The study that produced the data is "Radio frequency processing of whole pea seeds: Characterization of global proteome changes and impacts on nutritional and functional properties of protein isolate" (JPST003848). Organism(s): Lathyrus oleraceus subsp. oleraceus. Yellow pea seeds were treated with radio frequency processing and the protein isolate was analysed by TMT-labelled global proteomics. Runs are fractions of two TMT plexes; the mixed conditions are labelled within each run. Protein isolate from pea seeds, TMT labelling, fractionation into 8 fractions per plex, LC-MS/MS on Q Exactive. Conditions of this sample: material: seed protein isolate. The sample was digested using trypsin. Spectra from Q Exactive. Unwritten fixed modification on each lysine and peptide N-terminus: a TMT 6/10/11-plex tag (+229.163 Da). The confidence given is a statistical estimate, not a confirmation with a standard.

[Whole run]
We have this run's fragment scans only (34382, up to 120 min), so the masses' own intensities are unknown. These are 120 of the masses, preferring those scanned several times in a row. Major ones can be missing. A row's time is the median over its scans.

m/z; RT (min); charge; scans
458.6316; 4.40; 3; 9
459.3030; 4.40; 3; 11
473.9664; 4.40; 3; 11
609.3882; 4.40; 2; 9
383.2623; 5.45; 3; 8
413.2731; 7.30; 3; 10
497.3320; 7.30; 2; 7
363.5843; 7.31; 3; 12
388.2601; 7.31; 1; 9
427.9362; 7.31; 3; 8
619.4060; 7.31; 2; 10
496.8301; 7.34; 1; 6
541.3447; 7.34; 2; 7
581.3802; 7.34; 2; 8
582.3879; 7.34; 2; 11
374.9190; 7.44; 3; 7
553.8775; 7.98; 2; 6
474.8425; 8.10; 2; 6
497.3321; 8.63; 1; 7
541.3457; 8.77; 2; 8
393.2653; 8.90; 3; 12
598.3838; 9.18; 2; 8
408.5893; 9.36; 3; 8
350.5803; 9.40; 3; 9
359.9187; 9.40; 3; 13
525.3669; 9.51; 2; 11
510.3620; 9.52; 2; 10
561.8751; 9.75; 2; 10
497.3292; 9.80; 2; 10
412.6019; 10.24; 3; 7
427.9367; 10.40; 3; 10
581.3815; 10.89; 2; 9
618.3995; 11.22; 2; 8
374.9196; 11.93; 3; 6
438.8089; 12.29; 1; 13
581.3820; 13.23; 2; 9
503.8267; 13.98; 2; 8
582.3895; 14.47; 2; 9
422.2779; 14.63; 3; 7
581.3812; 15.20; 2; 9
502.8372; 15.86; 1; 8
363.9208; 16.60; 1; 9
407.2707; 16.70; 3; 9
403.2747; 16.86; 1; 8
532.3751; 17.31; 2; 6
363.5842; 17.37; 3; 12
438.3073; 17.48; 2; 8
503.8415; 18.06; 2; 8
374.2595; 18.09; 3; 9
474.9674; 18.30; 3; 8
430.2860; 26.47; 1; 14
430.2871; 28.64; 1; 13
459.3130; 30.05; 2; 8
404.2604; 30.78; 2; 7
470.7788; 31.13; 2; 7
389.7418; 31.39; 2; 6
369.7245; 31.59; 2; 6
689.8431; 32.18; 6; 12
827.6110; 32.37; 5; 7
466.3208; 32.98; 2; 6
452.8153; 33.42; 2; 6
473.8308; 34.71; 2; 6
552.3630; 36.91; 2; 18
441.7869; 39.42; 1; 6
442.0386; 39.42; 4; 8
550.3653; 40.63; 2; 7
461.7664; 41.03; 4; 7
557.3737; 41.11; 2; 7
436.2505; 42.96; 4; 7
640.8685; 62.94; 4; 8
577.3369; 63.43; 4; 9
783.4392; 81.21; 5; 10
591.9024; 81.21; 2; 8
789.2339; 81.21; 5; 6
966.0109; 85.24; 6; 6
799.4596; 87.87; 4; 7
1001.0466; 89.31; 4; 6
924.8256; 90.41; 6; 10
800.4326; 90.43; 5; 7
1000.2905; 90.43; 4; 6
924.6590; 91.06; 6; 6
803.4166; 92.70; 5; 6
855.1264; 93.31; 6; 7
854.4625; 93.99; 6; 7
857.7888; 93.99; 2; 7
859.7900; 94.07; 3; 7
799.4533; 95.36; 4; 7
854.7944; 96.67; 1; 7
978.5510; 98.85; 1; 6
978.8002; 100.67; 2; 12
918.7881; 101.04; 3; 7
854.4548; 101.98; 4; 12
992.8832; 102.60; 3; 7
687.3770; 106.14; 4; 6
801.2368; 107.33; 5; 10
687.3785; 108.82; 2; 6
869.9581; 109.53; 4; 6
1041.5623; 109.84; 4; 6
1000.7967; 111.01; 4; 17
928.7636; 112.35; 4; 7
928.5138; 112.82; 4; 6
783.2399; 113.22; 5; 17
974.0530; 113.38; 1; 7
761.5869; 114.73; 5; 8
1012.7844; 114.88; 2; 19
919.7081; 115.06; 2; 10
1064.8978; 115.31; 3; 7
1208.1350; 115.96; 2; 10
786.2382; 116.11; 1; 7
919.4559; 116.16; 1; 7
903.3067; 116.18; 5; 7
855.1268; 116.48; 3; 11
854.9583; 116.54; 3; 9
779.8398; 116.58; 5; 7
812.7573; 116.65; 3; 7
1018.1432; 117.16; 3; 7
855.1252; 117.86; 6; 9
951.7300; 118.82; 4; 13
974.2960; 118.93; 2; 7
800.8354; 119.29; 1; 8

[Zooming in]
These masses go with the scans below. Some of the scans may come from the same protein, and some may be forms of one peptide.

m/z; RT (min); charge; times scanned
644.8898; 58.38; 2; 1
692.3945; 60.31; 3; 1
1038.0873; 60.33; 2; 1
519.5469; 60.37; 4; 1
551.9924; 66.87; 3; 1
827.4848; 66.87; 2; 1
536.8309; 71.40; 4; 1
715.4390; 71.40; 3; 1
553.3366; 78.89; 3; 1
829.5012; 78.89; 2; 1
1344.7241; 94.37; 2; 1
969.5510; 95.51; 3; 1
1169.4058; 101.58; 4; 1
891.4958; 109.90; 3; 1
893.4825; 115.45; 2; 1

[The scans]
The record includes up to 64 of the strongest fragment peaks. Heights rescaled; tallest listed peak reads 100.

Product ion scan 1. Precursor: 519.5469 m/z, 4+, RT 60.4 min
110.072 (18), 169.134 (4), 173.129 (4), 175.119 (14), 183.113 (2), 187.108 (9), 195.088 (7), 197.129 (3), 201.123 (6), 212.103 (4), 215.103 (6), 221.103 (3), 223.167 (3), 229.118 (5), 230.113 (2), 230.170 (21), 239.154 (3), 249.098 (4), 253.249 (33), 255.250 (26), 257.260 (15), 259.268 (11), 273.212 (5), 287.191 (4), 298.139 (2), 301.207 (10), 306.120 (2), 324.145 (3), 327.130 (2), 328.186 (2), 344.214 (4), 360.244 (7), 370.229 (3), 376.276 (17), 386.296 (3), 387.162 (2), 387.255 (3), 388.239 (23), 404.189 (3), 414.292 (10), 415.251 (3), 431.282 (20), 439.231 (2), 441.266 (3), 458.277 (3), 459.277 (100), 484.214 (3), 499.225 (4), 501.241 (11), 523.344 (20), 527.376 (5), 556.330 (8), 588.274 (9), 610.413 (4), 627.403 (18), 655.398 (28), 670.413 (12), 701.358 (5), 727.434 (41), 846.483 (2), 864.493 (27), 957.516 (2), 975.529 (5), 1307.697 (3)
Fragment ions: 110.072 is Imm-H, 169.134 is int(PV-CO), 173.129 is int(VT-CO), 183.113 is int(VT-H2O), 187.108 is int(DV-CO), 195.088 is int(HG), 197.129 is int(PV), 201.123 is int(VT), 212.103 is int(TQ-H2O), 215.103 is int(DV), 229.118 is int(ID), 230.113 is int(TQ), 230.170 is intact tag, 287.191 is b1, 328.186 is int(VID), 360.244 is a2, 370.229 is b2-H2O, 376.276 is y1, 388.239 is b2, 431.282 is a3, 441.266 is b3-H2O, 459.277 is b3, 523.344 is y2, 556.330 is b4, 627.403 is a5, 655.398 is b5, 670.413 is y3, 727.434 is y4, 864.493 is y5, 975.529 is y6-NH3, 1307.697 is y9
Possible sequences:
1. GTAPVIDVTQHGFFK, probability 0.99
Source protein: 60S ribosomal protein L27a-3 (KIW84_023057, A0A9D5B606)

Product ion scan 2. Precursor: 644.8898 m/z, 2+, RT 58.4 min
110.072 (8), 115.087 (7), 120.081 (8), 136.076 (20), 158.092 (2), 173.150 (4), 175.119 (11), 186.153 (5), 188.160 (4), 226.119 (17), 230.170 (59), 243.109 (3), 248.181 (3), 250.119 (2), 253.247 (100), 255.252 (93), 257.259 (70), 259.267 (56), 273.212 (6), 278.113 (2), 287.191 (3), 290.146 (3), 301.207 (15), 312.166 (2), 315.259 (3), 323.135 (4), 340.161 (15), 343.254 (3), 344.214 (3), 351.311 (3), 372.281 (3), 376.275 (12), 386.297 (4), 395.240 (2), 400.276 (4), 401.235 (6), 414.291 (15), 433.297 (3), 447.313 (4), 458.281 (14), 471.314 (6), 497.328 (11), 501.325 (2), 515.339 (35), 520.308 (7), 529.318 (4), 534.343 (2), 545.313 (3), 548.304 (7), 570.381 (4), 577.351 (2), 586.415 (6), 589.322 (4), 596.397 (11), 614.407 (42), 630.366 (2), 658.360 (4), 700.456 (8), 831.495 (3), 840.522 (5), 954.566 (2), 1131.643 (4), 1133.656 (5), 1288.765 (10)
Fragment ions: 230.170 is intact tag, 315.259 is a1, 343.254 is b1, 376.275 is y1, 433.297 is y2, 458.281 is b2, 589.322 is b3, 700.456 is y5, 831.495 is y6, 1288.765 is prec
Possible sequences:
1. LDMPGLGK, probability 0.90
Source protein: Heat shock 22 kDa protein, mitochondrial (HSP22, P46254)

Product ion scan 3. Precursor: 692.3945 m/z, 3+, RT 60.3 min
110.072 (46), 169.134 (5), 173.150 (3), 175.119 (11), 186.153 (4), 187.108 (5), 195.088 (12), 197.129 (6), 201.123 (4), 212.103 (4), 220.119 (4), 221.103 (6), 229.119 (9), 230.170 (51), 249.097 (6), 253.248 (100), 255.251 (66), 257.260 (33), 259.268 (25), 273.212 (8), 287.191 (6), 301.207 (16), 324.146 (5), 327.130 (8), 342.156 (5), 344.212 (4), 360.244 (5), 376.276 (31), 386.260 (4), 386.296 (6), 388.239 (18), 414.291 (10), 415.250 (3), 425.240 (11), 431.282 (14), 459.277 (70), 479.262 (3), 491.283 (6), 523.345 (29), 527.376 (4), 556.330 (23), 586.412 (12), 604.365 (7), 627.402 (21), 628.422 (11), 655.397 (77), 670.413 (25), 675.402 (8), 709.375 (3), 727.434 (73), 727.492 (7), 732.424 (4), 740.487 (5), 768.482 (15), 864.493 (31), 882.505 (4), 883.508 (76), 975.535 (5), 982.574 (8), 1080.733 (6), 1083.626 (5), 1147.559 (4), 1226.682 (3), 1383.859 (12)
The same neutral mass as scan 1, at another charge and at about the same time. Shared peaks include that scan's b3, b4, b5, y1, y2, y3, y4 and y5.
Fragment ions: 110.072 is Imm-H, 169.134 is int(PV-CO), 195.088 is int(HG), 197.129 is int(PV), 201.123 is int(VT), 229.119 is int(ID), 230.170 is intact tag, 287.191 is b1, 342.156 is int(HGF), 360.244 is a2, 376.276 is y1, 388.239 is b2, 425.240 is int(PVID), 431.282 is a3, 459.277 is b3, 523.345 is y2, 556.330 is b4, 627.402 is a5, 655.397 is b5, 670.413 is y3, 727.434 is y4, 740.487 is a6, 768.482 is b6, 864.493 is y5, 883.508 is b7, 982.574 is b8, 1083.626 is b9
Possible sequences:
1. GTAPVIDVTQHGFFK, probability 0.99
Source protein: 60S ribosomal protein L27a-3 (KIW84_023057, A0A9D5B606)

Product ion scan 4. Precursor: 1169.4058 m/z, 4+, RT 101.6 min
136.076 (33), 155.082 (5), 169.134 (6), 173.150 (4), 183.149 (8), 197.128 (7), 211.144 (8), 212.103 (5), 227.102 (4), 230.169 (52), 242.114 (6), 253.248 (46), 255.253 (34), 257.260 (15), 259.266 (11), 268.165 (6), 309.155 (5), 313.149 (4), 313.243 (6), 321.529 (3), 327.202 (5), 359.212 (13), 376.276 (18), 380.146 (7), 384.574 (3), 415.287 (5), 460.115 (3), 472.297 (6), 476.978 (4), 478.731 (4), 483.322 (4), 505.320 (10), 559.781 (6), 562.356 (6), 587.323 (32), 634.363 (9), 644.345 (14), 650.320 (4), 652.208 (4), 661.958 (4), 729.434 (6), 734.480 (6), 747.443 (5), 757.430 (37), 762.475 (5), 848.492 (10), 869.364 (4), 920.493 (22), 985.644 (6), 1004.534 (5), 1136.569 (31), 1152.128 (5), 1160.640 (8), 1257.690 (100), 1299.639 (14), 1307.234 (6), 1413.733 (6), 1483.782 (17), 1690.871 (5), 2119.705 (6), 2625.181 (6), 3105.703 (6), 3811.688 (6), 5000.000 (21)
Fragment ions: 136.076 is Imm-Y, 155.082 is int(GP), 169.134 is int(PV-CO), 183.149 is int(PL-CO), 197.128 is int(PV), 211.144 is int(PL), 212.103 is int(PN), 227.102 is int(PE), 230.169 is intact tag, 242.114 is int(SGP), 268.165 is int(GPL), 309.155 is int(PPN), 313.149 is int(PNT), 359.212 is b1, 376.276 is y1, 380.146 is int(YTD), 415.287 is int(GK), 472.297 is b2, 505.320 is y2, 562.356 is int(FGK), 587.323 is b3, 634.363 is y3, 644.345 is b4, 729.434 is y4-H2O, 747.443 is y4, 757.430 is b5, 848.492 is y5, 920.493 is b6, 1136.569 is b8, 1160.640 is y8, 1257.690 is y9, 1299.639 is b9, 1483.782 is y11
Possible sequences:
1. EIDGLYTDYLQTVFGKPVLLSGPLLPEPPNTTLEEK, probability 0.90
Source protein: Uncharacterized protein (KIW84_057044, A0A9D4X273)

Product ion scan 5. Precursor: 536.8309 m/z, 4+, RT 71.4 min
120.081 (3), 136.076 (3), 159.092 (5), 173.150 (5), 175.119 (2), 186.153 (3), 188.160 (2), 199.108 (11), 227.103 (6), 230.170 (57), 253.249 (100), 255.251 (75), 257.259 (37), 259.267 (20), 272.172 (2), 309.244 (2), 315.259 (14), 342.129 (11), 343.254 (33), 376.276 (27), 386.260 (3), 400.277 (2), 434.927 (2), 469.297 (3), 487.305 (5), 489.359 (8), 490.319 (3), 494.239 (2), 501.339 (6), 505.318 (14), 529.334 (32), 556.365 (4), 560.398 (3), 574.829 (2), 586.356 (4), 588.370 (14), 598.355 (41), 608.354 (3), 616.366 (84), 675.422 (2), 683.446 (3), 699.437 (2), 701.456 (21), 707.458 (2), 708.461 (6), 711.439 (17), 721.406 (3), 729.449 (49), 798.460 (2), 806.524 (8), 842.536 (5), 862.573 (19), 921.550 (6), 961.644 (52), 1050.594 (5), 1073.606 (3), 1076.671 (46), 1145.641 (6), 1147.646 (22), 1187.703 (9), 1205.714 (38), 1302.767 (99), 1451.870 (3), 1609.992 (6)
Fragment ions: 159.092 is Imm-W, 199.108 is int(PE-CO), 227.103 is int(PE), 230.170 is intact tag, 315.259 is a1, 342.129 is int(PED), 343.254 is b1, 376.276 is y1, 434.927 is y7+++, 487.305 is y2-H2O, 501.339 is a2, 505.318 is y2, 529.334 is b2, 588.370 is a3, 598.355 is b3-H2O, 616.366 is b3, 701.456 is a4, 711.439 is b4-H2O, 729.449 is b4, 798.460 is int(PEDVK), 842.536 is b5, 862.573 is y3, 961.644 is y4, 1076.671 is y5, 1187.703 is y6-H2O, 1205.714 is y6, 1302.767 is y7
Possible sequences:
1. LWSLIPEDVKEK, probability 0.99
Source protein: 60S ribosomal protein L27a-3 (KIW84_023057, A0A9D5B606)

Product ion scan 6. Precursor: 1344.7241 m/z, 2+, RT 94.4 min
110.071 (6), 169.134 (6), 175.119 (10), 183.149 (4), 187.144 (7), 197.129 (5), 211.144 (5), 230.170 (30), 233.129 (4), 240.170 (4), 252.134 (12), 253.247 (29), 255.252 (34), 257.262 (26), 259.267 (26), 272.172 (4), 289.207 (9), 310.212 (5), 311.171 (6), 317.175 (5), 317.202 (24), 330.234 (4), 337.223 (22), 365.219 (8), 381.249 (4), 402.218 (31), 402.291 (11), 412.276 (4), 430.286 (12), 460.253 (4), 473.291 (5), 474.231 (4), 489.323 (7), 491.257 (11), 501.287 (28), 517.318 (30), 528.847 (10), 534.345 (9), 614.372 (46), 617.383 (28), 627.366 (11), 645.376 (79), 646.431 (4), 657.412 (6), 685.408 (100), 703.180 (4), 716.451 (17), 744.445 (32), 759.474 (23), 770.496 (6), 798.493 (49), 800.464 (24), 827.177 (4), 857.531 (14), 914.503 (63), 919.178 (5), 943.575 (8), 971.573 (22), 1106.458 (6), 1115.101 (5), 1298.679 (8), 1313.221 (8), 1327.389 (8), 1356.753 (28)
Fragment ions: 169.134 is int(PV-CO), 175.119 is y1, 197.129 is int(PV), 230.170 is intact tag, 289.207 is a1, 310.212 is int(PVL), 311.171 is int(NPV), 317.202 is b1, 402.291 is a2, 412.276 is b2-H2O, 430.286 is b2, 474.231 is y5-NH3, 489.323 is a3, 491.257 is y5, 517.318 is b3, 617.383 is a4, 627.366 is b4-H2O, 645.376 is b4, 716.451 is a5, 744.445 is b5, 800.464 is y8, 857.531 is b6, 914.503 is y9, 943.575 is a7, 971.573 is b7, 1356.753 is y13
Possible sequences:
1. SLSQVLNM[+15.9949]VDLLTDNPVLSAASR, probability 0.99
Source protein: Heat shock 22 kDa protein, mitochondrial (HSP22, P46254)

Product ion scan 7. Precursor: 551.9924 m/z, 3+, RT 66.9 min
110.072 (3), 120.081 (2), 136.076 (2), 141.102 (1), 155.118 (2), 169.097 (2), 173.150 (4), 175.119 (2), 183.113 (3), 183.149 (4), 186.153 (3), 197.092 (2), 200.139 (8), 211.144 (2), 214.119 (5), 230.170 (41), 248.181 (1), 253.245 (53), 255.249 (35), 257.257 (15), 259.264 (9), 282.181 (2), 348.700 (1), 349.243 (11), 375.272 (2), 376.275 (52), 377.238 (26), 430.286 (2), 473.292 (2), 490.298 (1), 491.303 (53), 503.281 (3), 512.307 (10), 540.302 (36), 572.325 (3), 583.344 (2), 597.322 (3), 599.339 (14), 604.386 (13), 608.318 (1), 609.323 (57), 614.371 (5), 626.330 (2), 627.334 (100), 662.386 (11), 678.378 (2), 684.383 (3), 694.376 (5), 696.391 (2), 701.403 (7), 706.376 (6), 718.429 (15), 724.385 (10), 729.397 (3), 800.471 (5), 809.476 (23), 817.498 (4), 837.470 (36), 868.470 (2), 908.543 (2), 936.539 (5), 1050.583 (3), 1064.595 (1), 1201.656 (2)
Fragment ions: 120.081 is Imm-F, 136.076 is Imm-Y, 183.149 is int(PI-CO), 211.144 is int(PI), 214.119 is int(VN), 230.170 is intact tag, 349.243 is a1, 376.275 is y1, 377.238 is b1, 473.292 is y2-H2O, 491.303 is y2, 512.307 is a2, 540.302 is b2, 599.339 is a3, 604.386 is y3, 609.323 is b3-H2O, 627.334 is b3, 696.391 is a4, 701.403 is y4-NH3, 706.376 is b4-H2O, 718.429 is y4, 724.385 is b4, 800.471 is y5-NH3, 809.476 is a5, 817.498 is y5, 837.470 is b5, 908.543 is a6, 936.539 is b6, 1050.583 is b7
Possible sequences:
1. FYSPIVNIDK, probability 0.99
Source protein: 60S ribosomal protein L27a-3 (KIW84_023057, A0A9D5B606)

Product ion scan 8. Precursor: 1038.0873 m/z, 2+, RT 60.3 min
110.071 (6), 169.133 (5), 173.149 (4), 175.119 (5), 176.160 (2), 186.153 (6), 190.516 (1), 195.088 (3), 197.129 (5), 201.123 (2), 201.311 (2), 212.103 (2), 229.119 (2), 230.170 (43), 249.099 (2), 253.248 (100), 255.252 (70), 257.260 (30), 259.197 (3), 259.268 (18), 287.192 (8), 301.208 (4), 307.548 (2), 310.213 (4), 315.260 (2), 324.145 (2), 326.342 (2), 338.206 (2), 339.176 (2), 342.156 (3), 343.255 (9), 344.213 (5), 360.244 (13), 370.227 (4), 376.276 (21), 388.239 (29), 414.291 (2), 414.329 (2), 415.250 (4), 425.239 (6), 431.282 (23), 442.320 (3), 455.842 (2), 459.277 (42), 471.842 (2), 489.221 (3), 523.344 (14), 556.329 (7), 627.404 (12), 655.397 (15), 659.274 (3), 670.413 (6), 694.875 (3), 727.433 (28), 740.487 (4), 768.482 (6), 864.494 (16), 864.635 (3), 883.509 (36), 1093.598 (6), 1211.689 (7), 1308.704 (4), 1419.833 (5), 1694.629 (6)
The same neutral mass as scan 1, in a different charge state and at about the same time. Recurring here: scan 1's b3, b4, b5, y1, y2, y3, y4 and y5.
Fragment ions: 110.071 is Imm-H, 169.133 is int(PV-CO), 195.088 is int(HG), 197.129 is int(PV), 201.123 is int(VT), 229.119 is int(ID), 230.170 is intact tag, 259.197 is a1, 287.192 is b1, 310.213 is int(PVI), 342.156 is int(HGF), 360.244 is a2, 370.227 is b2-H2O, 376.276 is y1, 388.239 is b2, 425.239 is int(PVID), 431.282 is a3, 459.277 is b3, 489.221 is int(HGFF), 523.344 is y2, 556.329 is b4, 627.404 is a5, 655.397 is b5, 670.413 is y3, 694.875 is b12-NH3++, 727.433 is y4, 740.487 is a6, 768.482 is b6, 864.494 is y5, 883.509 is b7, 1093.598 is y7, 1211.689 is b10
Possible sequences:
1. GTAPVIDVTQHGFFK, probability 0.99
Source protein: 60S ribosomal protein L27a-3 (KIW84_023057, A0A9D5B606)

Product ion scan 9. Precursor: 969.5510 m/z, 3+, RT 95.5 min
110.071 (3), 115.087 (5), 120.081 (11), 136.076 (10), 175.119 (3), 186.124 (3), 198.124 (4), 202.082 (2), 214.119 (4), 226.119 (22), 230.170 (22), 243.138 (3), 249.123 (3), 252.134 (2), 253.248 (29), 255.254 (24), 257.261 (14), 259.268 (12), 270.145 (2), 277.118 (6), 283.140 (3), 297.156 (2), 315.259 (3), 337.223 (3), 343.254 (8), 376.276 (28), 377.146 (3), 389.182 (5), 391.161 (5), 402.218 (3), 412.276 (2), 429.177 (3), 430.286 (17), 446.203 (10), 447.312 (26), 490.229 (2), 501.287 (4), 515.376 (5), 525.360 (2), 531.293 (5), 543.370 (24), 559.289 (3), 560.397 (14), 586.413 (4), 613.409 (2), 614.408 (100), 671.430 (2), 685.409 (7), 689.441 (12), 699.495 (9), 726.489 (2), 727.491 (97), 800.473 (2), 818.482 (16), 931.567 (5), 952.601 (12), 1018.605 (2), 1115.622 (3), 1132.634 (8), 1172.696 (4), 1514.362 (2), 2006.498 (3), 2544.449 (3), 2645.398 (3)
Fragment ions: 120.081 is Imm-F, 136.076 is Imm-Y, 186.124 is int(NV-CO), 198.124 is int(PQ-CO), 202.082 is int(NS), 214.119 is int(NV), 226.119 is int(PQ), 230.170 is intact tag, 249.123 is int(FE-CO), 277.118 is int(FE), 315.259 is a1, 343.254 is b1, 376.276 is y1, 389.182 is int(PQY), 391.161 is int(FEN), 412.276 is b2-H2O, 430.286 is b2, 446.203 is int(PQYG), 447.312 is y2, 490.229 is int(FENV), 501.287 is y7-NH3++, 515.376 is a3, 525.360 is b3-H2O, 543.370 is b3, 559.289 is int(PQYGI), 560.397 is y3, 586.413 is a4, 614.408 is b4, 671.430 is y4-H2O, 689.441 is y4, 699.495 is a5, 727.491 is b5, 800.473 is y5-H2O, 818.482 is y5, 931.567 is y6, 952.601 is b7, 1018.605 is y7, 1115.622 is y8-NH3, 1132.634 is y8, 1172.696 is b9
Possible sequences:
1. LSIAIPQYGIFENVNSLEELAK, probability 0.99
Source protein: ATP phosphoribosyltransferase (KIW84_015875, A0A9D5H1A3)

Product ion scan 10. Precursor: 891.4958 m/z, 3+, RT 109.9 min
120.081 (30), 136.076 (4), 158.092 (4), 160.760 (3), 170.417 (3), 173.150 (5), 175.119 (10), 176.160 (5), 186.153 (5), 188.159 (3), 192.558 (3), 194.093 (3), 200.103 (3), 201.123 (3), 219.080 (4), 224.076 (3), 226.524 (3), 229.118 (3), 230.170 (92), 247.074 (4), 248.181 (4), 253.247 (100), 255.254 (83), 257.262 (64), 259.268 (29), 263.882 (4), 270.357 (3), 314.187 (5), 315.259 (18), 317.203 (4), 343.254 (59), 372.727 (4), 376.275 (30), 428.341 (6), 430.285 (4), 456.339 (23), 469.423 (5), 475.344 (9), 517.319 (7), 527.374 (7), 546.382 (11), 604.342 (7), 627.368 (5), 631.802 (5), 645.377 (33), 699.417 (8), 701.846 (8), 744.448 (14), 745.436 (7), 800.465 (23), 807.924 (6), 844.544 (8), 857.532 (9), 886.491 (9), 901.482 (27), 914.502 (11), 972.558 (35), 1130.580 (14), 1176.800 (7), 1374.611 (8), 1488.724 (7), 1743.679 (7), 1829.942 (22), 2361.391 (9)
Relative to scan 6, the neutral mass is about 15.97 Da lighter. The peaks in common include that scan's b2, b3, b4, b5, b6, y1, y8 and y9.
Fragment ions: 158.092 is y1-NH3, 175.119 is y1, 230.170 is intact tag, 317.203 is b1, 430.285 is b2, 517.319 is b3, 604.342 is y6, 627.368 is b4-H2O, 645.377 is b4, 744.448 is b5, 800.465 is y8, 857.532 is b6, 914.502 is y9, 1130.580 is y11
Possible sequences:
1. SLSQVLNMVDLLTDNPVLSAASR, probability 0.90
Source protein: Heat shock 22 kDa protein, mitochondrial (HSP22, P46254)

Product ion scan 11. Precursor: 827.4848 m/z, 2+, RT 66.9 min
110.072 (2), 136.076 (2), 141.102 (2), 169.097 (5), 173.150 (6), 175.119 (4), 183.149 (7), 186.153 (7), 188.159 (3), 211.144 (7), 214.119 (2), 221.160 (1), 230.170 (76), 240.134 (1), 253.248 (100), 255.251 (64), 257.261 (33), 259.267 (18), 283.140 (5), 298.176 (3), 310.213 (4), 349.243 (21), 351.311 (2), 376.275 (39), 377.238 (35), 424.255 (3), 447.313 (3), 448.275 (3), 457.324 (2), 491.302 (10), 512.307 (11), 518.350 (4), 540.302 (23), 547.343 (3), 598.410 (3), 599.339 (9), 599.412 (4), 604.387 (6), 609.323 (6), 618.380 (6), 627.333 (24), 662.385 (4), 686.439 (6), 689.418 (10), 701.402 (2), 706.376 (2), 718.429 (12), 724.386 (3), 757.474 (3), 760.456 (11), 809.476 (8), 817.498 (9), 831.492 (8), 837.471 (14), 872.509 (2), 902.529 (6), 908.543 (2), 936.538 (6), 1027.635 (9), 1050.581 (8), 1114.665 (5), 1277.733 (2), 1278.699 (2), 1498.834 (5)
The same neutral mass as scan 7, at another charge and at about the same time. The peaks in common include that scan's b5, b6, b7, y1, y2, y3, y4 and y5.
Fragment ions: 136.076 is Imm-Y, 230.170 is intact tag, 298.176 is int(SPI), 310.213 is int(PIV), 349.243 is a1, 376.275 is y1, 377.238 is b1, 424.255 is int(PIVN), 491.302 is y2, 512.307 is a2, 540.302 is b2, 599.339 is a3, 604.387 is y3, 609.323 is b3-H2O, 627.333 is b3, 701.402 is y4-NH3, 706.376 is b4-H2O, 718.429 is y4, 724.386 is b4, 809.476 is a5, 817.498 is y5, 837.471 is b5, 908.543 is a6, 936.538 is b6, 1027.635 is y7, 1050.581 is b7, 1114.665 is y8, 1277.733 is y9, 1278.699 is b9
Possible sequences:
1. FYSPIVNIDK, probability 0.99
Source protein: 60S ribosomal protein L27a-3 (KIW84_023057, A0A9D5B606)

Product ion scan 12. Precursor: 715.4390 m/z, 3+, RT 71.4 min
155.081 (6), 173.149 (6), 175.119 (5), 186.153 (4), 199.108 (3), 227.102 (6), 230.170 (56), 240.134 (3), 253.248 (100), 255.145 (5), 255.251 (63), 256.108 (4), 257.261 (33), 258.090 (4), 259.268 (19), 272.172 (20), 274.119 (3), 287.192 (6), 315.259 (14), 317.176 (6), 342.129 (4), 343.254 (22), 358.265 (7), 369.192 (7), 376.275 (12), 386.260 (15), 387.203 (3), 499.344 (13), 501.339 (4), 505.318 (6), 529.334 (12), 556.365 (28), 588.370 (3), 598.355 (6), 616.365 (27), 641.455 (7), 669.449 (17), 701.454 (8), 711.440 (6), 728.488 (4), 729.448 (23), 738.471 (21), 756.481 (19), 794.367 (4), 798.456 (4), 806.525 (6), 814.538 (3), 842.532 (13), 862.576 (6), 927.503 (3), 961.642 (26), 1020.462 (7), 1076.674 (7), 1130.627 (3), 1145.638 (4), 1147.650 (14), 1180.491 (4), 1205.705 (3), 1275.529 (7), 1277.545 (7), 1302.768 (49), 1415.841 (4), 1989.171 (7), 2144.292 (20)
Same neutral mass as scan 5, in a different charge state and at about the same time. Shared peaks include scan 5's b5, y1, y2, y3, y4, y5, y6 and y7.
Fragment ions: 230.170 is intact tag, 315.259 is a1, 342.129 is int(PED), 343.254 is b1, 358.265 is y1-H2O, 369.192 is int(WSL-H2O), 376.275 is y1, 387.203 is int(WSL), 501.339 is a2, 505.318 is y2, 529.334 is b2, 588.370 is a3, 598.355 is b3-H2O, 616.365 is b3, 701.454 is a4, 711.440 is b4-H2O, 729.448 is b4, 798.456 is int(PEDVK), 814.538 is a5, 842.532 is b5, 862.576 is y3, 927.503 is int(PEDVKE), 961.642 is y4, 1076.674 is y5, 1205.705 is y6, 1302.768 is y7, 1415.841 is y8, 2144.292 is prec
Possible sequences:
1. LWSLIPEDVKEK, probability 0.99
Source protein: 60S ribosomal protein L27a-3 (KIW84_023057, A0A9D5B606)

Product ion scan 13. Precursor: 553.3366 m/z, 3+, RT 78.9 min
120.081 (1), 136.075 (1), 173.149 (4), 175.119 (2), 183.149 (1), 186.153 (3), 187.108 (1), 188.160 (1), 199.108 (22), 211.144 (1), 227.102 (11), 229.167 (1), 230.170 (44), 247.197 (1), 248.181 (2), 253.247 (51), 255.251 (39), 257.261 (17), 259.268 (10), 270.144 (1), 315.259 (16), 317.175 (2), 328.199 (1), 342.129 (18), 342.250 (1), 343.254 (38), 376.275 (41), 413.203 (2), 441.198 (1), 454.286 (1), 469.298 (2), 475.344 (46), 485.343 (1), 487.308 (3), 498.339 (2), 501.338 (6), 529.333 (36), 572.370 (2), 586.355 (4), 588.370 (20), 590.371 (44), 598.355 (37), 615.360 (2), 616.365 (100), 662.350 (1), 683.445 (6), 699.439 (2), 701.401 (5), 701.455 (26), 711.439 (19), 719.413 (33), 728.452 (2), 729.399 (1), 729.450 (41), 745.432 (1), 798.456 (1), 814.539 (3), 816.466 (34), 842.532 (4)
Relative to scan 5, this peptide measures about 486.31 Da lighter. The peaks in common include that scan's b1, b2, b3, b4, b5 and y1. Moved by the same mass: that scan's y4 to 475.344 (y2 here), y5 to 590.371 (y3 here), y6 to 719.413 (y4 here), y7 to 816.466 (y5 here).
Fragment ions: 183.149 is int(IP-CO), 199.108 is int(PE-CO), 211.144 is int(IP), 227.102 is int(PE), 230.170 is intact tag, 315.259 is a1, 342.129 is int(PED), 343.254 is b1, 376.275 is y1, 441.198 is int(PEDV), 475.344 is y2, 501.338 is a2, 529.333 is b2, 588.370 is a3, 590.371 is y3, 598.355 is b3-H2O, 616.365 is b3, 701.401 is y4-H2O, 701.455 is a4, 711.439 is b4-H2O, 719.413 is y4, 729.450 is b4, 798.456 is y5-H2O, 814.539 is a5, 816.466 is y5, 842.532 is b5
Possible sequences:
1. LWSLIPEDVK, probability 0.99
Source protein: 60S ribosomal protein L27a-3 (KIW84_023057, A0A9D5B606)

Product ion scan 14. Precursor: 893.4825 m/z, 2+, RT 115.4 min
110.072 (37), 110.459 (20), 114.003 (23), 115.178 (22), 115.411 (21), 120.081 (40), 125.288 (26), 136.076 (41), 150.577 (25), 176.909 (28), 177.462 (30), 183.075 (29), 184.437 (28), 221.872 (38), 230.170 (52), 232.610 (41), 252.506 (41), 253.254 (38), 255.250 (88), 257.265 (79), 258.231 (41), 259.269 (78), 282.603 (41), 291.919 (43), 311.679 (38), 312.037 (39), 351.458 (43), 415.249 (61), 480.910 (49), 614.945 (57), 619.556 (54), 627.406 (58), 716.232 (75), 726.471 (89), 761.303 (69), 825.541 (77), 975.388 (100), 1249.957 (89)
Fragment ions: no assignments
Possible sequences: unidentified

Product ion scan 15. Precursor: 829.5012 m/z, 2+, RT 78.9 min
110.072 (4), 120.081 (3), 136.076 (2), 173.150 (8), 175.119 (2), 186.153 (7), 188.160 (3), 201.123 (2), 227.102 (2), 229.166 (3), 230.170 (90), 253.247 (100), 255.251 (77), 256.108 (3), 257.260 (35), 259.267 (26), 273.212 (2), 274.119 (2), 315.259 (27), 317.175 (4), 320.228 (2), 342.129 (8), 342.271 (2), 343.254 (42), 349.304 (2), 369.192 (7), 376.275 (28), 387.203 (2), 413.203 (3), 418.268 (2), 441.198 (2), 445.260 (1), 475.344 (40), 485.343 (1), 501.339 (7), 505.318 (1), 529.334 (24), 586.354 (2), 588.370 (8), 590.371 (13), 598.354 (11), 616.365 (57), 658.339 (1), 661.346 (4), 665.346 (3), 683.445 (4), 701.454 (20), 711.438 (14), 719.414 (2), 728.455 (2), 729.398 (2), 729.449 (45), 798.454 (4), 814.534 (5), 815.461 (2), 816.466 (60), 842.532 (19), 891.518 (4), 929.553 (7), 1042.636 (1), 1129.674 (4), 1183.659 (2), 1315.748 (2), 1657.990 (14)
Same neutral mass as scan 13, in a different charge state and at about the same time. The peaks in common include scan 13's b3, b4, b5, y1, y2, y3, y4 and y5.
Fragment ions: 201.123 is int(SL), 227.102 is int(PE), 230.170 is intact tag, 256.108 is int(WS-H2O), 274.119 is int(WS), 315.259 is a1, 342.129 is int(PED), 343.254 is b1, 369.192 is int(WSL-H2O), 376.275 is y1, 387.203 is int(WSL), 441.198 is int(PEDV), 475.344 is y2, 501.339 is a2, 529.334 is b2, 588.370 is a3, 590.371 is y3, 598.354 is b3-H2O, 616.365 is b3, 701.454 is a4, 711.438 is b4-H2O, 719.414 is y4, 729.449 is b4, 798.454 is y5-H2O, 814.534 is a5, 816.466 is y5, 842.532 is b5, 929.553 is y6, 1042.636 is y7, 1129.674 is y8, 1183.659 is b8, 1315.748 is y9, 1657.990 is prec
Possible sequences:
1. LWSLIPEDVK, probability 0.99
Source protein: 60S ribosomal protein L27a-3 (KIW84_023057, A0A9D5B606)

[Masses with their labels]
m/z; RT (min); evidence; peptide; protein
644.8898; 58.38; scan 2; LDMPGLGK; HSP22
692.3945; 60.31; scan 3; GTAPVIDVTQHGFFK; 60S ribosomal protein L27a-3 (A0A9D5B606)
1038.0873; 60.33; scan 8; GTAPVIDVTQHGFFK; 60S ribosomal protein L27a-3 (A0A9D5B606)
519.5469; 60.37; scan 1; GTAPVIDVTQHGFFK; 60S ribosomal protein L27a-3 (A0A9D5B606)
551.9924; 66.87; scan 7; FYSPIVNIDK; 60S ribosomal protein L27a-3 (A0A9D5B606)
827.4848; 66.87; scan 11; FYSPIVNIDK; 60S ribosomal protein L27a-3 (A0A9D5B606)
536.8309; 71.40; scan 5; LWSLIPEDVKEK; 60S ribosomal protein L27a-3 (A0A9D5B606)
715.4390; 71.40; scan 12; LWSLIPEDVKEK; 60S ribosomal protein L27a-3 (A0A9D5B606)
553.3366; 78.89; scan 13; LWSLIPEDVK; 60S ribosomal protein L27a-3 (A0A9D5B606)
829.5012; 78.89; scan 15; LWSLIPEDVK; 60S ribosomal protein L27a-3 (A0A9D5B606)
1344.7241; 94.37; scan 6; SLSQVLNM[+15.9949]VDLLTDNPVLSAASR; HSP22
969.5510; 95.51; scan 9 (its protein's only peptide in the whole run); LSIAIPQYGIFENVNSLEELAK; ATP phosphoribosyltransferase (A0A9D5H1A3) (rests on one peptide)
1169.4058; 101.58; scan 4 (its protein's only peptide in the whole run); EIDGLYTDYLQTVFGKPVLLSGPLLPEPPNTTLEEK; Uncharacterized protein (A0A9D4X273) (rests on one peptide)
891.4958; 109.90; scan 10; SLSQVLNMVDLLTDNPVLSAASR; HSP22
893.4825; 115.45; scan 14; no label; -

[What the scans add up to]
- Scans 1, 3, 5, 7, 8, 11, 12, 13 and 15: 4 peptides of 60S ribosomal protein L27a-3 (KIW84_023057, A0A9D5B606). These scans cover residues 68-89 and 95-109 of its 148 residues.
- Scans 2, 6 and 10: 2 peptides of Heat shock 22 kDa protein, mitochondrial (HSP22, P46254). These scans cover residues 78-100 and 116-123 of its 202 residues.